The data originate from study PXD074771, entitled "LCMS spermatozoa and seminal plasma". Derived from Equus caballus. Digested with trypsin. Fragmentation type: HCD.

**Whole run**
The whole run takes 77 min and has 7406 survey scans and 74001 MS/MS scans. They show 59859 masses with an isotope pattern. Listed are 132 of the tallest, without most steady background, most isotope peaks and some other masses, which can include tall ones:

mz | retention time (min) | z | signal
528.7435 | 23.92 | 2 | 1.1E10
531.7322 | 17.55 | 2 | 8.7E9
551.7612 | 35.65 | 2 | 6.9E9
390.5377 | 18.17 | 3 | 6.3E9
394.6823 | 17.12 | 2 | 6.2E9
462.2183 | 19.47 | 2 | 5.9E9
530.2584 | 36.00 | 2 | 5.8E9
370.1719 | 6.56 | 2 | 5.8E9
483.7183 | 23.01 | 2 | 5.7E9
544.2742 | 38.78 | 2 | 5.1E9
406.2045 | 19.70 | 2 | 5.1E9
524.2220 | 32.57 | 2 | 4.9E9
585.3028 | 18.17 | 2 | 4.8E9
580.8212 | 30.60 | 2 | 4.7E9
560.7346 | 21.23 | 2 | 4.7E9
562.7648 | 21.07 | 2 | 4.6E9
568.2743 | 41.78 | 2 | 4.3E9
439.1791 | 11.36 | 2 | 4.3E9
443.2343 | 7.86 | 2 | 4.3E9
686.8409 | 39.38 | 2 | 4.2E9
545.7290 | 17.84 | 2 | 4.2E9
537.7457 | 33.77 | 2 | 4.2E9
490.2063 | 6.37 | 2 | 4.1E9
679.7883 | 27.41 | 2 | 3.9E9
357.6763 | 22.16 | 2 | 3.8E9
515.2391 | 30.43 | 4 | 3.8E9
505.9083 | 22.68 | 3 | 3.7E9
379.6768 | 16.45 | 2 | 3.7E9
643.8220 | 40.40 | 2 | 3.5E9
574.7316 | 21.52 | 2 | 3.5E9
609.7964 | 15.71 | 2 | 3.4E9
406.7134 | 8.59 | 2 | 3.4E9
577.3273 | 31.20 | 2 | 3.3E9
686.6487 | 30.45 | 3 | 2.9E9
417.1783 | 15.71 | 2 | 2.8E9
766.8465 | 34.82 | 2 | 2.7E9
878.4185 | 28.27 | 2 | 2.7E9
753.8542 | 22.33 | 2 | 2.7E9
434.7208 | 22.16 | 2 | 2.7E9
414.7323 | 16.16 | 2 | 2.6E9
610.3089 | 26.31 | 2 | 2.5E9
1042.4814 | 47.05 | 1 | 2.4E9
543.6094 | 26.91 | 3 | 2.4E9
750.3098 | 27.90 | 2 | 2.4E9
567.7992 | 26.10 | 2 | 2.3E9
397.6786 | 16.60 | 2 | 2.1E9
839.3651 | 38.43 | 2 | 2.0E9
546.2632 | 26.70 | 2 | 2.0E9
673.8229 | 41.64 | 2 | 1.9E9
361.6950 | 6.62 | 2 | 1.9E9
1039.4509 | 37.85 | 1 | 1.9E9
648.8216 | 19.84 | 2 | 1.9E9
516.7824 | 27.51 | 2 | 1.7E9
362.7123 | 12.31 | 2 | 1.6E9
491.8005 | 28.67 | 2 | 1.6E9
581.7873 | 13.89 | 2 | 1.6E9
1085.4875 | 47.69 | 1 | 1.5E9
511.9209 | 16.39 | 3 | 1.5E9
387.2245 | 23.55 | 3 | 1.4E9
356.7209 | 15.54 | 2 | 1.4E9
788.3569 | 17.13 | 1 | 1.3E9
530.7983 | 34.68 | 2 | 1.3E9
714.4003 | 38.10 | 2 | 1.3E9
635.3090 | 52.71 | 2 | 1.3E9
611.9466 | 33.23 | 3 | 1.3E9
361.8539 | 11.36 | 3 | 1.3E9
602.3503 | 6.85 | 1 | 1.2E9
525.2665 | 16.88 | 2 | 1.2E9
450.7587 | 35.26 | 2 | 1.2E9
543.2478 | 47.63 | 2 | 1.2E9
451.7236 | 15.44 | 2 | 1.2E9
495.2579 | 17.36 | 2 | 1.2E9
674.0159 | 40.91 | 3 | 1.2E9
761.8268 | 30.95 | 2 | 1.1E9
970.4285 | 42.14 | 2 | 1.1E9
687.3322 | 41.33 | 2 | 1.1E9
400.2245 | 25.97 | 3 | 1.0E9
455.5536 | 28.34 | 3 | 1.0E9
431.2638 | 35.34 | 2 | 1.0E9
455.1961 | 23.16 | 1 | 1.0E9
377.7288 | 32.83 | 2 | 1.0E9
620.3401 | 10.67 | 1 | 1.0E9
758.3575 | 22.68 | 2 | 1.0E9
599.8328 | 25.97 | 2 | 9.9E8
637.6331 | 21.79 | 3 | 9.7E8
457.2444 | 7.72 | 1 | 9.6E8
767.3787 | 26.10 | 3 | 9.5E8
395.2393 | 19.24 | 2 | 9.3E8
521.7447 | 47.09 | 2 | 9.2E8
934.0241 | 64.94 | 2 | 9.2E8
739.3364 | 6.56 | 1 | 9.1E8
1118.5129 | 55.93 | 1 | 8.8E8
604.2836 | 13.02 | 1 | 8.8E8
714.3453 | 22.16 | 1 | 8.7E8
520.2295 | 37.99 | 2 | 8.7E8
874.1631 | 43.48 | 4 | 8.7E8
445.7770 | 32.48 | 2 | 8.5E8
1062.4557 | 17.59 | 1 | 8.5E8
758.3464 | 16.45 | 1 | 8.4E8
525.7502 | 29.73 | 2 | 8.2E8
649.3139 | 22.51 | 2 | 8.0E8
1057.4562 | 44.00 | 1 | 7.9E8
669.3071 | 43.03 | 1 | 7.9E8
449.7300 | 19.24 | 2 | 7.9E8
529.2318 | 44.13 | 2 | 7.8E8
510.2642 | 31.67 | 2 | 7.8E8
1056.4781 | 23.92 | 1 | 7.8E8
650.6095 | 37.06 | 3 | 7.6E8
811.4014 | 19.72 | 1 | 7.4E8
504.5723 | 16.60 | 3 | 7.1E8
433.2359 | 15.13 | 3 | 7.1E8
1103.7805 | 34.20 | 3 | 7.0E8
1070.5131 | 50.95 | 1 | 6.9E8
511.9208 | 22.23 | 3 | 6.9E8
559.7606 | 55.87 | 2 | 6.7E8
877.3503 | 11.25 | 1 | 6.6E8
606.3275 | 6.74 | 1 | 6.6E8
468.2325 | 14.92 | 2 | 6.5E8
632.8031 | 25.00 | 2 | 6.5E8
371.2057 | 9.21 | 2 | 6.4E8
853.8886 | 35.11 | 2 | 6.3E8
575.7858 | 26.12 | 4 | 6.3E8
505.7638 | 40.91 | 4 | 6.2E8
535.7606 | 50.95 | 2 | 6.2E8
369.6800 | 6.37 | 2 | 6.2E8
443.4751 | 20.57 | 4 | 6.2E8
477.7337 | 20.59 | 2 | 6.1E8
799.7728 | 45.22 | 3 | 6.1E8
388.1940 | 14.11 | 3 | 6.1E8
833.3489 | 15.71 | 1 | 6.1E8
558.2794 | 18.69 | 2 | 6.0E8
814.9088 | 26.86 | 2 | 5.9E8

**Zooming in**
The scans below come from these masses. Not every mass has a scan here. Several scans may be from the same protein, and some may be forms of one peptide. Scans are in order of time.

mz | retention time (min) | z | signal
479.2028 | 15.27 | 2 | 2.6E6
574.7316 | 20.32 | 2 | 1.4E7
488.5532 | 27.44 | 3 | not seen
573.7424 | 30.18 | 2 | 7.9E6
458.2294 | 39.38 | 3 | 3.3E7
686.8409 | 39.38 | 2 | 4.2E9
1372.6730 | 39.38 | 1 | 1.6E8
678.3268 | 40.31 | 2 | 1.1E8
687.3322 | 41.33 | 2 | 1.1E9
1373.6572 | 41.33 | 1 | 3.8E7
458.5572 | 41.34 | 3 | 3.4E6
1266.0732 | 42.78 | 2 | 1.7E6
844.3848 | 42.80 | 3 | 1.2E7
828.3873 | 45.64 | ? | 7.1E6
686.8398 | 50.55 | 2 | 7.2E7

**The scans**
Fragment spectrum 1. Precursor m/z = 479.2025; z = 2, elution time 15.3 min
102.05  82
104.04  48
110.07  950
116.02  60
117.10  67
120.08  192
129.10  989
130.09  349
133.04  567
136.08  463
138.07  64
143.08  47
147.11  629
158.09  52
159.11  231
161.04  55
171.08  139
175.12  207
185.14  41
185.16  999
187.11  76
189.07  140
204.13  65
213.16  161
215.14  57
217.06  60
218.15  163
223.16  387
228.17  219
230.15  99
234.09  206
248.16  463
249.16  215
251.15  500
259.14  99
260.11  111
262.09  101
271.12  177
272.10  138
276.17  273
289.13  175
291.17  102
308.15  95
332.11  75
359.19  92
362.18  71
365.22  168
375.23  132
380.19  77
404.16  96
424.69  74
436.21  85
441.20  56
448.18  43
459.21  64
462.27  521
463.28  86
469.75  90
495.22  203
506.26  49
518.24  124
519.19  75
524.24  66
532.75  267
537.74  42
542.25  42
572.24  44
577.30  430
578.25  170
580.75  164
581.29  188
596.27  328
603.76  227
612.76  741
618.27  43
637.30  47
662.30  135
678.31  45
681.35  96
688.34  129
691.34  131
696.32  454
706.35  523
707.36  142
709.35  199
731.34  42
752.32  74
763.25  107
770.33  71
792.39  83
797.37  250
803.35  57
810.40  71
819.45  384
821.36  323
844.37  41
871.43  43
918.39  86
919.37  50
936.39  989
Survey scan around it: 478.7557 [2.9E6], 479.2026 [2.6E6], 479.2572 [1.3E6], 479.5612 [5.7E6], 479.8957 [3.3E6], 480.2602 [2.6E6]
Interpreted peaks: y1 +K at 147.11, y2 +A at 218.15, y3 +F at 365.22, y5 +TD at 581.29, y6 +D at 696.32, y7 +T at 797.37, b2 +C(cam)T at 262.09, y1-H2O at 129.10, y1-NH3 at 130.09, y6-H2O at 678.31, a1 at 133.04, a2 at 234.09, F immonium at 120.08
Sequence: C(cam)TDTDFAK, probability 0.90
From: Fibronectin type-II domain-containing protein (A0A3Q2I063)

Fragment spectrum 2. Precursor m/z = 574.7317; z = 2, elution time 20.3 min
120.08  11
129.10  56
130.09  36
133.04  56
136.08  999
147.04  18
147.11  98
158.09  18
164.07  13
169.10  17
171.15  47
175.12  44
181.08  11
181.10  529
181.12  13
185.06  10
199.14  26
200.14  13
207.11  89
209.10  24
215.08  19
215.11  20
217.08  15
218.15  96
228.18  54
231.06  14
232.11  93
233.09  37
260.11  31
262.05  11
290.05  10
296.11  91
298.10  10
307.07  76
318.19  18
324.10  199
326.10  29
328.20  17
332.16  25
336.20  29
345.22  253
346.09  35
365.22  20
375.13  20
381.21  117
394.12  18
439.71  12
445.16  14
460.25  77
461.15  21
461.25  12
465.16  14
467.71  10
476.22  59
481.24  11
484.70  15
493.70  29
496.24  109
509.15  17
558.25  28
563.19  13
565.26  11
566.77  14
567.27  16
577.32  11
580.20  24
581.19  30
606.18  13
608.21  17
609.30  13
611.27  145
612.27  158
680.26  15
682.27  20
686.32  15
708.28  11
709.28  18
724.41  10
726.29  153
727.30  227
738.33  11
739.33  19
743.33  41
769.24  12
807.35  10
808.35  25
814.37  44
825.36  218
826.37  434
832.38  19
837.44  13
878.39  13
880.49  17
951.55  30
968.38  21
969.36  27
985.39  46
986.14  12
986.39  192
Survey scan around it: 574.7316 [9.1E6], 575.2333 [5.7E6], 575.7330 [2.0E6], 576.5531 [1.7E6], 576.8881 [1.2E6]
Interpreted peaks: y1 +K at 147.11, y2 +A at 218.15, y3 +Y at 381.21, y4 +D at 496.24, y5 +D at 611.27, y6 +D at 726.29, y7 +V at 825.36, y8 +C(cam) at 985.39, b2 +YC(cam) at 324.10, y1-H2O at 129.10, y1-NH3 at 130.09, y2-H2O at 200.14, y6-H2O at 708.28, y7-H2O at 807.35, a2 at 296.11, int DDD at 346.09, int C(cam)VD at 375.13, int DDY at 394.12, int VDDD at 445.16, int DDDY at 509.15, C(cam) immonium at 133.04, Y immonium at 136.08
Sequence: YC(cam)VDDDYAK, probability 0.90
From: Fibronectin type-II domain-containing protein (A0A3Q2I719)

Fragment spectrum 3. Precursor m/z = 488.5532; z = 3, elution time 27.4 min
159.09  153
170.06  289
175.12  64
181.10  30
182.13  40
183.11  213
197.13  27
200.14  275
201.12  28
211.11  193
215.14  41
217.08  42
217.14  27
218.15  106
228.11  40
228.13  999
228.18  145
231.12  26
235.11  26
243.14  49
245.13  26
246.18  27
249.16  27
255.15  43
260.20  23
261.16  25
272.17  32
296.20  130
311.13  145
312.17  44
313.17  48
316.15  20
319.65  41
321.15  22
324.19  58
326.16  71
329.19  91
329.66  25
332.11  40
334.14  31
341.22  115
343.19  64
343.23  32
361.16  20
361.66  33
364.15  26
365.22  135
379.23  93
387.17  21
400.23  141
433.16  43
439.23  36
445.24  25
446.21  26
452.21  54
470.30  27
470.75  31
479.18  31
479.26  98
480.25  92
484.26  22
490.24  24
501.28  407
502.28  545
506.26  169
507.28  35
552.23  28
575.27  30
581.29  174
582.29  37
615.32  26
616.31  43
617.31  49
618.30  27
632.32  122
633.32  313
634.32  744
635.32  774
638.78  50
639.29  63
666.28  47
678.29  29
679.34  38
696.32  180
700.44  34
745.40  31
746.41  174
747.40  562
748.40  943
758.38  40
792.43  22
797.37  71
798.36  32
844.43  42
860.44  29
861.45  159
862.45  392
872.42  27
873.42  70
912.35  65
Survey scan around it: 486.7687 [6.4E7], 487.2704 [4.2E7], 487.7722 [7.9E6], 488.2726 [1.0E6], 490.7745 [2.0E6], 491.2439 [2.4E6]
Interpreted peaks: y2 +AK at 218.15, y3 +F at 365.22, y3 2+ at 183.11, y4 +D at 480.25, y5 +T at 581.29, y6 +D at 696.32, y7 +T at 797.37, y10 2+ +RYC(cam) at 638.78, b2 +WR at 343.19, b4 +YC(cam) at 666.28, y2-H2O at 200.14, y2-NH3 at 201.12, b2-NH3 at 326.16, b6-NH3 2+ at 433.16, W immonium at 159.09, y10 2+ isotope at 639.29
Sequence: WRYC(cam)TDTDFAK via the M+1 peak, probability 0.90
From: Fibronectin type-II domain-containing protein (A0A3Q2I063)

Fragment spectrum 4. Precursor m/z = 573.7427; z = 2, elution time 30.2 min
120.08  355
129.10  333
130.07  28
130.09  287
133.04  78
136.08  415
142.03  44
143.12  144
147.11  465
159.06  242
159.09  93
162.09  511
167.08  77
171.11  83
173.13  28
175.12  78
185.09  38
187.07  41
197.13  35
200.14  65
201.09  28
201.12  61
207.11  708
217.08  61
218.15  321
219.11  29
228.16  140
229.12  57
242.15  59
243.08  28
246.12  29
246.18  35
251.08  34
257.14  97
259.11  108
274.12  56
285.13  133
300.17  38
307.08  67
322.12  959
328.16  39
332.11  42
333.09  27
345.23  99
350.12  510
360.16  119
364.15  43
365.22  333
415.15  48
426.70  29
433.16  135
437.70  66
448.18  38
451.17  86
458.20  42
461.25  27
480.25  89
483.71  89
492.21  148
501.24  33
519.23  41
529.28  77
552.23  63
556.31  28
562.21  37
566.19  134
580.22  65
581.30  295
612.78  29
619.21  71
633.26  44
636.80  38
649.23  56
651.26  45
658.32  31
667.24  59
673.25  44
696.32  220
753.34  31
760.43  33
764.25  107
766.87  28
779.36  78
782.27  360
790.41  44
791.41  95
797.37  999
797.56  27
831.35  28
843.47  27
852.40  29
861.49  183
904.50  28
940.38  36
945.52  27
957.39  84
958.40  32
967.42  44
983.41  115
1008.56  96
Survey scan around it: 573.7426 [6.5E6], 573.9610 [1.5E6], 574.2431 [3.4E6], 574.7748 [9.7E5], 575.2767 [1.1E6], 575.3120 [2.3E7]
Compared with scan 1, this peptide measures about 189.08 Da heavier. The peaks in common include scan 1's y1, y2, y3, y5, y6 and y7. Shifted by that mass: scan 1's b2 to 451.17 (b3 here).
Interpreted peaks: y1 +K at 147.11, y2 +A at 218.15, y3 +F at 365.22, y4 +D at 480.25, y5 +T at 581.30, y6 +D at 696.32, y7 +T at 797.37, b2 +(+26)-YC(cam) at 350.12, b3 +T at 451.17, b4 +D at 566.19, b5 +T at 667.24, b6 +D at 782.27, y1-H2O at 129.10, y1-NH3 at 130.09, y2-H2O at 200.14, y2-NH3 at 201.12, y7-H2O at 779.36, y8-NH3 at 940.38, b2-H2O at 332.11, b3-H2O at 433.16, b5-H2O at 649.23, b6-H2O at 764.25, a1 at 162.09, a2 at 322.12, int TD at 217.08, int FA at 219.11, int TDF at 364.15, F immonium at 120.08, C(cam) immonium at 133.04, Y immonium at 136.08
Sequence: (+26)-YC(cam)TDTDFAK, probability 0.90
From: Fibronectin type-II domain-containing protein (A0A3Q2I063)

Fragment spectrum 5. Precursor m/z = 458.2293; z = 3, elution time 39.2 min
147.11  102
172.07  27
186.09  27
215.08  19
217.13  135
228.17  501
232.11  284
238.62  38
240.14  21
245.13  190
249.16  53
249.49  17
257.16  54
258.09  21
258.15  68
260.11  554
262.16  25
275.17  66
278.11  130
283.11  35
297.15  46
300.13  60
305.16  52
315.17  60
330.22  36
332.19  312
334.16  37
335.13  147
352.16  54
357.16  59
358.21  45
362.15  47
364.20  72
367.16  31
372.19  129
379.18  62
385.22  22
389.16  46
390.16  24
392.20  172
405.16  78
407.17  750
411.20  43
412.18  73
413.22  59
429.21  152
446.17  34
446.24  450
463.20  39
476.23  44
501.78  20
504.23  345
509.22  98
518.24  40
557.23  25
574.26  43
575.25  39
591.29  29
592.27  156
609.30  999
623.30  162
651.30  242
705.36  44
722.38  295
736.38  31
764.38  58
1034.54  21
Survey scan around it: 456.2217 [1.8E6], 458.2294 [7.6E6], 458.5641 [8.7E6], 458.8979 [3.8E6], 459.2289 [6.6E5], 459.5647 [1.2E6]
Interpreted peaks: y1 +K at 147.11, y2 +Q at 275.17, y3 +G at 332.19, y4 +N at 446.24, y5 +Y at 609.30, y5 2+ at 305.16, y6 +I at 722.38, b2 +C(cam)V at 260.11, b3 +F at 407.17, b4 +P at 504.23, b5 +F at 651.30, b6 +I at 764.38, y2-H2O at 257.16, y2-NH3 at 258.15, y3-NH3 at 315.17, y4-NH3 at 429.21, y5-NH3 at 592.27, y6-NH3 at 705.36, b3-H2O at 389.16, a2 at 232.11, a3 at 379.18, a4 at 476.23, a5 at 623.30, a6 at 736.38, int NG at 172.07, int GQ at 186.09, int FP-CO at 217.13, int FP at 245.13, int YN at 278.11, int NGQ at 300.13, int YNG at 335.13, int PFI at 358.21, int FPF at 392.20, int YNGQ at 463.20
Sequence: C(cam)VFPFIYNGQK, probability 0.99
From: Fibronectin type-II domain-containing protein (A0A3Q2I063)

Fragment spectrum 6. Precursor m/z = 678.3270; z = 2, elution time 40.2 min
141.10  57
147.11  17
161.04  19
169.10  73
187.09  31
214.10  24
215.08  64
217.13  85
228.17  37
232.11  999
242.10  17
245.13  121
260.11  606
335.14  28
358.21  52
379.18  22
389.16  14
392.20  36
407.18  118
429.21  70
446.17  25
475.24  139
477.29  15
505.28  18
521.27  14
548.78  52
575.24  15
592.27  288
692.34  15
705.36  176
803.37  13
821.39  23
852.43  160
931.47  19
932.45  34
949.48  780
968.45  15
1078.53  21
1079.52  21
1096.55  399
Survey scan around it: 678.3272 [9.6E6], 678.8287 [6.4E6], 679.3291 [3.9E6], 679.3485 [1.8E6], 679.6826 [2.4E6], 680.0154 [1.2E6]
Compared with scan 5, the neutral mass is about 17.03 Da lighter. The peaks in common include that scan's b2, b3 and y1. Shifted by that mass: scan 5's y4 to 429.21, y5 to 592.27, y6 to 705.36.
Interpreted peaks: y1 +K at 147.11, y4 +N(-nh3)GQ at 429.21, y5 +Y at 592.27, y6 +I at 705.36, y7 +F at 852.43, y8 +P at 949.48, y8 2+ at 475.24, y9 +F at 1096.55, y9 2+ at 548.78, b2 +C(cam)V at 260.11, b3 +F at 407.18, y5-NH3 at 575.24, y8-NH3 at 932.45, y9-NH3 at 1079.52, b2-H2O at 242.10, b3-H2O at 389.16, a2 at 232.11, a3 at 379.18, int FP-CO at 217.13, int FP at 245.13, int PFI at 358.21, int FPF at 392.20, int YN(-nh3)GQ at 446.17, int FPFI at 505.28, int PFIY at 521.27
Sequence: C(cam)VFPFIYN(-nh3)GQK, probability 0.50; or C(cam)VFPFIYNGQ(-nh3)K, probability 0.20
From: Fibronectin type-II domain-containing protein (A0A3Q2I063), if the peptide is right

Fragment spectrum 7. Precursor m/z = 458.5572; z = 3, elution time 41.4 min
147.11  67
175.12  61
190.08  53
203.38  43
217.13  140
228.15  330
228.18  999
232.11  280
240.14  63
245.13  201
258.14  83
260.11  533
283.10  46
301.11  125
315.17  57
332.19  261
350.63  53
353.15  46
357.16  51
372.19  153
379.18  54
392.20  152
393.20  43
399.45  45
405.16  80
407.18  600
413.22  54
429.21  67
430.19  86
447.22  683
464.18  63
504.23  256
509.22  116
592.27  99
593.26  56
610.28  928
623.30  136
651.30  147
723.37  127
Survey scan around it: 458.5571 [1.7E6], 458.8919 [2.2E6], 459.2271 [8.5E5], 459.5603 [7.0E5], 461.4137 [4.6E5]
Relative to scan 5, the neutral mass is about 0.98 Da heavier. The peaks in common include that scan's b2, b3, b4, b5, y1 and y3. Moved by the same mass: scan 5's y4 to 447.22, y5 to 610.28, y6 to 723.37.
Interpreted peaks: y1 +K at 147.11, y3 +GQ at 332.19, y4 +N(deam) at 447.22, y5 +Y at 610.28, y6 +I at 723.37, y9 3+ +FPF at 372.19, b2 +C(cam)V at 260.11, b3 +F at 407.18, b4 +P at 504.23, b5 +F at 651.30, y2-NH3 at 258.14, y3-NH3 at 315.17, y4-H2O at 429.21, y4-NH3 at 430.19, y5-NH3 at 593.26, a2 at 232.11, a3 at 379.18, a5 at 623.30, int FP-CO at 217.13, int FP at 245.13, int N(deam)GQ at 301.11, int FPF at 392.20, int YN(deam)GQ at 464.18
Sequence: C(cam)VFPFIYN(deam)GQK, probability 0.98
From: Fibronectin type-II domain-containing protein (A0A3Q2I063)

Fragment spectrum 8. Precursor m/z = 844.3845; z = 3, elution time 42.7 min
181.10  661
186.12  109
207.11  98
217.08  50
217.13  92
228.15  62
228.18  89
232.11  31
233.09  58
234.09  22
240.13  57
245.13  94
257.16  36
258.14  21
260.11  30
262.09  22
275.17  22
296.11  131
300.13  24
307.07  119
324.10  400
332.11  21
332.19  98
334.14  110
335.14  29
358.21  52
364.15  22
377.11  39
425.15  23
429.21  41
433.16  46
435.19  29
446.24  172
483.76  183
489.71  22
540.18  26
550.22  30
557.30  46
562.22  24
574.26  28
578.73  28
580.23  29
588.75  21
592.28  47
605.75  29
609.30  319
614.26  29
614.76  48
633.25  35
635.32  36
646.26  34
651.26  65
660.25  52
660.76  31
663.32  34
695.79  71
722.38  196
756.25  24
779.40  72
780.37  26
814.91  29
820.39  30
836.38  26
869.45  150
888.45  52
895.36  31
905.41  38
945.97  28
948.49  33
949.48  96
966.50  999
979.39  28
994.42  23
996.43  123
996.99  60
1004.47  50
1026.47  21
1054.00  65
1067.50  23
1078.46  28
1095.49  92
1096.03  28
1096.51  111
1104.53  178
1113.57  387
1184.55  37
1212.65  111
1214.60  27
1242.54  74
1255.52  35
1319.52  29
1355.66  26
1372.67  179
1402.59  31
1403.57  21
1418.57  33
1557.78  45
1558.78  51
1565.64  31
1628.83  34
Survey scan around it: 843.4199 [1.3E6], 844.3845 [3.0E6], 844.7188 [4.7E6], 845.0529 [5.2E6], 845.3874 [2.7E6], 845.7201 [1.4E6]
Relative to scan 5, this peptide measures about 1158.47 Da heavier. Recurring here: scan 5's y2, y3, y4, y5 and y6. Moved by the same mass: scan 5's b2 to 1418.57 (b11 here), b3 to 1565.64 (b12 here).
Interpreted peaks: y2 +QK at 275.17, y3 +G at 332.19, y4 +N at 446.24, y5 +Y at 609.30, y6 +I at 722.38, y7 +F at 869.45, y8 +P at 966.50, y8 2+ at 483.76, y9 +F at 1113.57, y9 2+ at 557.30, y10 +V at 1212.65, y11 +C(cam) at 1372.67, y12 +K(cam) at 1557.78, y12 2+ at 779.40, y13 +A at 1628.83, y13 2+ at 814.91, y14 2+ +F at 888.45, y15 2+ +D at 945.97, y17 2+ +DT at 1054.00, y18 2+ +T at 1104.53, y19 2+ +C(cam) at 1184.55, b2 +YC(cam) at 324.10, b3 +T at 425.15, b4 +D at 540.18, b6 +TD at 756.25, b10 at 1319.52, b10 2+ at 660.25, b11 +V at 1418.57, b12 +F at 1565.64, y2-H2O at 257.16, y2-NH3 at 258.14, y4-NH3 at 429.21, y5-NH3 at 592.28, y8-NH3 at 949.48, y11-NH3 at 1355.66, y18-NH3 2+ at 1096.03, a2 at 296.11, int TD at 217.08, int FP-CO at 217.13, int C(cam)V-CO at 232.11, int C(cam)T-CO at 234.09, int FP at 245.13, int C(cam)V at 260.11, int C(cam)T at 262.09, int NGQ at 300.13, int DTD at 332.11, int DFA at 334.14, int PFI at 358.21, int TDF at 364.15, int C(cam)TD at 377.11, int TDTD at 433.16, int TDFA at 435.19, int PFIYN at 635.32, y12 isotope at 1558.78
Sequence: YC(cam)TDTDFAK(cam)C(cam)VFPFIYNGQK, probability 0.90
From: Fibronectin type-II domain-containing protein (A0A3Q2I063)

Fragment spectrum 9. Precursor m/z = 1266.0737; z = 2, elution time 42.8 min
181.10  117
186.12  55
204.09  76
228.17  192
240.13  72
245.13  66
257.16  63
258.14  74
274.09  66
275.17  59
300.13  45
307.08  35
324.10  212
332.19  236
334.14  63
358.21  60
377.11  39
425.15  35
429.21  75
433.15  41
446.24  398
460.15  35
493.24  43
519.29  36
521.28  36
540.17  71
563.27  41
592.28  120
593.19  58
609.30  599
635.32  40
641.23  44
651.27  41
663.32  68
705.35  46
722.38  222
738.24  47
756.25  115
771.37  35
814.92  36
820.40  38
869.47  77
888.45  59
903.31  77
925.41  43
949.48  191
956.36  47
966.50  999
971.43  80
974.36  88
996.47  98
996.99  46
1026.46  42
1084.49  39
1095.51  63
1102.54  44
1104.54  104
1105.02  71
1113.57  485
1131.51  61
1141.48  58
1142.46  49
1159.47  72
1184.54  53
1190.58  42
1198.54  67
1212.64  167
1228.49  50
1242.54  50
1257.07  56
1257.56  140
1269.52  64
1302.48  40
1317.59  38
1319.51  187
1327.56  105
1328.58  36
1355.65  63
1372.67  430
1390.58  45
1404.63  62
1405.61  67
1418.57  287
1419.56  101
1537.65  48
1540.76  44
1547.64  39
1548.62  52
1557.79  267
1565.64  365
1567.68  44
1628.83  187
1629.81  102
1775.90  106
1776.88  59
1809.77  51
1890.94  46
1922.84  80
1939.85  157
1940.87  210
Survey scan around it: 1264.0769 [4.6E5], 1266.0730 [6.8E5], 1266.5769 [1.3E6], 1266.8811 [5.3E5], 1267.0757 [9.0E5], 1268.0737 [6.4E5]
Same neutral mass as scan 8, at another charge and at about the same time. The peaks in common include that scan's y10, y11, y12, y13, y13 2+, y14 2+, y18 2+ and y19 2+.
Interpreted peaks: y2 +QK at 275.17, y3 +G at 332.19, y4 +N at 446.24, y5 +Y at 609.30, y6 +I at 722.38, y8 +PF at 966.50, y9 +F at 1113.57, y10 +V at 1212.64, y11 +C(cam) at 1372.67, y12 +K(cam) at 1557.79, y13 +A at 1628.83, y13 2+ at 814.92, y14 +F at 1775.90, y14 2+ at 888.45, y15 +D at 1890.94, y18 2+ +TDT at 1104.54, y19 2+ +C(cam) at 1184.54, b2 +YC(cam) at 324.10, b3 +T at 425.15, b4 +D at 540.17, b5 +T at 641.23, b6 +D at 756.25, b7 +F at 903.31, b8 +A at 974.36, b9 +K(cam) at 1159.47, b10 +C(cam) at 1319.51, b11 +V at 1418.57, b12 +F at 1565.64, b14 +PF at 1809.77, b15 +I at 1922.84, y2-H2O at 257.16, y2-NH3 at 258.14, y4-NH3 at 429.21, y5-NH3 at 592.28, y6-NH3 at 705.35, y8-NH3 at 949.48, y11-NH3 at 1355.65, y12-NH3 at 1540.76, y18-H2O 2+ at 1095.51, b6-H2O at 738.24, b8-H2O at 956.36, b9-H2O at 1141.48, b10-NH3 at 1302.48, b12-H2O at 1547.64, b12-NH3 at 1548.62, a11 at 1390.58, a12 at 1537.65, prec-H2O 2+ at 1257.07, prec-NH3 2+ at 1257.56, int FP at 245.13, int DFA at 334.14, int PFI at 358.21, int C(cam)TD at 377.11, int TDTD at 433.15, int PFIY at 521.28, int PFIYN at 635.32
Sequence: YC(cam)TDTDFAK(cam)C(cam)VFPFIYNGQK, probability 0.90
From: Fibronectin type-II domain-containing protein (A0A3Q2I063)

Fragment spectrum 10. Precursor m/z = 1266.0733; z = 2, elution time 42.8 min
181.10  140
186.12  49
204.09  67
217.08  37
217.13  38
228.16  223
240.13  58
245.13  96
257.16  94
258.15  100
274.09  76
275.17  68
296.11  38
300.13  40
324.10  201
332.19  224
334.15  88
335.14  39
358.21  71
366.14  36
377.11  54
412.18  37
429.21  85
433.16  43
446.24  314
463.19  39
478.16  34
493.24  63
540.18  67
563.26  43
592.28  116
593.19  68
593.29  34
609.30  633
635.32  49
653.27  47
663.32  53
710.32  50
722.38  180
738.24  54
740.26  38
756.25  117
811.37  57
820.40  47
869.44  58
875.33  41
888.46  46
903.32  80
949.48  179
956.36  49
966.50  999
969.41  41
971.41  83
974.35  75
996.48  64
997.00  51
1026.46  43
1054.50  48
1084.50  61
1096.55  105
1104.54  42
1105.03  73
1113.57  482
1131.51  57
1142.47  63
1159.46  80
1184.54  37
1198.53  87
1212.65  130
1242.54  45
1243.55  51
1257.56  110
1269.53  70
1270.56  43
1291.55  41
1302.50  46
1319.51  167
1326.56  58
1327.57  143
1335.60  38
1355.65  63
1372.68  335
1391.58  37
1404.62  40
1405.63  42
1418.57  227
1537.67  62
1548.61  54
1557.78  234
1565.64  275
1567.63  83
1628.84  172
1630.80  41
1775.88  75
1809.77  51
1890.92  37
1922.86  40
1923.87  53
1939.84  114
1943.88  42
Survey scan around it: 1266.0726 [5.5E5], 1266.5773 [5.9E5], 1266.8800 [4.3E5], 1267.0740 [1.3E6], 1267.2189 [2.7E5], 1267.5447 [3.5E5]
Same neutral mass as scan 8, in a different charge state and at about the same time. Recurring here: that scan's y9, y10, y11, y12, y13, y14 2+, y18 2+ and y19 2+.
Interpreted peaks: y2 +QK at 275.17, y3 +G at 332.19, y4 +N at 446.24, y5 +Y at 609.30, y6 +I at 722.38, y7 +F at 869.44, y8 +P at 966.50, y9 +F at 1113.57, y10 +V at 1212.65, y11 +C(cam) at 1372.68, y12 +K(cam) at 1557.78, y13 +A at 1628.84, y14 +F at 1775.88, y14 2+ at 888.46, y15 +D at 1890.92, y16 2+ +T at 996.48, y18 2+ +TD at 1104.54, y19 2+ +C(cam) at 1184.54, b2 +YC(cam) at 324.10, b4 +TD at 540.18, b6 +TD at 756.25, b7 +F at 903.32, b8 +A at 974.35, b9 +K(cam) at 1159.46, b10 +C(cam) at 1319.51, b11 +V at 1418.57, b12 +F at 1565.64, b14 +PF at 1809.77, b15 +I at 1922.86, y2-H2O at 257.16, y2-NH3 at 258.15, y4-NH3 at 429.21, y5-NH3 at 592.28, y8-NH3 at 949.48, y9-NH3 at 1096.55, y11-NH3 at 1355.65, b6-H2O at 738.24, b8-H2O at 956.36, b9-NH3 at 1142.47, b12-NH3 at 1548.61, a2 at 296.11, a7 at 875.33, prec-NH3 2+ at 1257.56, int TD at 217.08, int FP-CO at 217.13, int FP at 245.13, int YNG at 335.14, int PFI at 358.21, int C(cam)TD at 377.11, int TDTD at 433.16, int YNGQ at 463.19, int C(cam)TDT at 478.16, int PFIYN at 635.32, b15 isotope at 1923.87
Sequence: YC(cam)TDTDFAK(cam)C(cam)VFPFIYNGQK, probability 0.90
From: Fibronectin type-II domain-containing protein (A0A3Q2I063)

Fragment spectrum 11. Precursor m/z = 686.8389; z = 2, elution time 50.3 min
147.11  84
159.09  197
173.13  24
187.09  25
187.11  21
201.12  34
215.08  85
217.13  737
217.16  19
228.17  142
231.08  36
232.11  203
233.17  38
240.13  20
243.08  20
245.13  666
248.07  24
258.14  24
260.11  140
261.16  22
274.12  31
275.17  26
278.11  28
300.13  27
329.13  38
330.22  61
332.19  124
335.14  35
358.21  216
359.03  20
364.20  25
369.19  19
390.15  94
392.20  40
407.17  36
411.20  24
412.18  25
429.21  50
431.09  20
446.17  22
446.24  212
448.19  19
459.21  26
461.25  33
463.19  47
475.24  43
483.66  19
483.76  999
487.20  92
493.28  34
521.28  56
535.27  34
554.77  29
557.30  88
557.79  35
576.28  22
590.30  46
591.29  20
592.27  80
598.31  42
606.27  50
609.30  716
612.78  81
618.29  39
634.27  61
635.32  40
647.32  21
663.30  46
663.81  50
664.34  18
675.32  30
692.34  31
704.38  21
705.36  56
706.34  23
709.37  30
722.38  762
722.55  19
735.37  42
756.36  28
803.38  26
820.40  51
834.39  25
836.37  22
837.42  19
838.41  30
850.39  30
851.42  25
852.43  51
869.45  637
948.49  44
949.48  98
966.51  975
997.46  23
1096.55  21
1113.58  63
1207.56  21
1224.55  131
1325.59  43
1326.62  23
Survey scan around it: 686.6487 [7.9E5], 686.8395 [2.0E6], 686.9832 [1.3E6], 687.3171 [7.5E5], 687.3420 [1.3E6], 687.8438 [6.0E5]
Same neutral mass as scan 5, at another charge, but 11 min later. Shared peaks include scan 5's b2, b3, y1, y2, y3, y4, y5 and y6.
Interpreted peaks: y1 +K at 147.11, y2 +Q at 275.17, y3 +G at 332.19, y4 +N at 446.24, y5 +Y at 609.30, y6 +I at 722.38, y7 +F at 869.45, y8 +P at 966.51, y8 2+ at 483.76, y9 +F at 1113.58, b2 +C(cam)V at 260.11, b3 +F at 407.17, y2-NH3 at 258.14, y4-NH3 at 429.21, y5-NH3 at 592.27, y6-NH3 at 705.36, y7-NH3 at 852.43, y8-NH3 at 949.48, y8-NH3 2+ at 475.24, y9-NH3 at 1096.55, y10-NH3 2+ at 598.31, a2 at 232.11, int FP-CO at 217.13, int FI-CO at 233.17, int FP at 245.13, int FI at 261.16, int YN at 278.11, int NGQ at 300.13, int YNG at 335.14, int PFI at 358.21, int FPF at 392.20, int YNGQ at 463.19, int PFIY at 521.28, int PFIYN at 635.32, int PFIYNG at 692.34
Sequence: C(cam)VFPFIYNGQK, probability 0.99
From: Fibronectin type-II domain-containing protein (A0A3Q2I063)
Another precursor seems to contribute: ISWC(cam)SVTPNYDHHGAWK, charge 3, m/z 686.65; its peaks: b2 at 201.12, y4 at 461.25, b5 at 634.27, y6 at 735.37, y7 at 850.39, y10 at 1224.55

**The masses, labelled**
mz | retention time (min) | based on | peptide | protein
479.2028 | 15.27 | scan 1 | C(cam)TDTDFAK | Fibronectin type-II domain-containing protein (A0A3Q2I063)
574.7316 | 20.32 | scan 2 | YC(cam)VDDDYAK | Fibronectin type-II domain-containing protein (A0A3Q2I719)
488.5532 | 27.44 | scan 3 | WRYC(cam)TDTDFAK via the M+1 peak | Fibronectin type-II domain-containing protein (A0A3Q2I063)
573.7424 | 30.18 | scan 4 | (+26)-YC(cam)TDTDFAK | Fibronectin type-II domain-containing protein (A0A3Q2I063)
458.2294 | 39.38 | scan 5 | C(cam)VFPFIYNGQK | Fibronectin type-II domain-containing protein (A0A3Q2I063)
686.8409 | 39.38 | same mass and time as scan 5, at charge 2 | C(cam)VFPFIYNGQK | Fibronectin type-II domain-containing protein (A0A3Q2I063)
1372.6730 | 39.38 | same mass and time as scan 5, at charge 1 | C(cam)VFPFIYNGQK | Fibronectin type-II domain-containing protein (A0A3Q2I063)
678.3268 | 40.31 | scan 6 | C(cam)VFPFIYN(-nh3)GQK (uncertain) | Fibronectin type-II domain-containing protein (A0A3Q2I063), if the peptide is right
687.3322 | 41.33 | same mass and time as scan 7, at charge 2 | C(cam)VFPFIYN(deam)GQK | Fibronectin type-II domain-containing protein (A0A3Q2I063)
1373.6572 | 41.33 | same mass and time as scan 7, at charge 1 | C(cam)VFPFIYN(deam)GQK | Fibronectin type-II domain-containing protein (A0A3Q2I063)
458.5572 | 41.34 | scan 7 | C(cam)VFPFIYN(deam)GQK | Fibronectin type-II domain-containing protein (A0A3Q2I063)
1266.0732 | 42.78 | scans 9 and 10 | YC(cam)TDTDFAK(cam)C(cam)VFPFIYNGQK | Fibronectin type-II domain-containing protein (A0A3Q2I063)
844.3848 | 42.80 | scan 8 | YC(cam)TDTDFAK(cam)C(cam)VFPFIYNGQK | Fibronectin type-II domain-containing protein (A0A3Q2I063)
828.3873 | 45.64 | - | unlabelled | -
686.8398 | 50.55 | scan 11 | C(cam)VFPFIYNGQK | Fibronectin type-II domain-containing protein (A0A3Q2I063)

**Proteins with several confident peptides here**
- Scans 1, 3, 4, 5, 7, 8, 9, 10 and 11: 5 peptides of Fibronectin type-II domain-containing protein (A0A3Q2I063). These scans cover residues 90-111 of its 142 residues. Scan 6 may belong here too.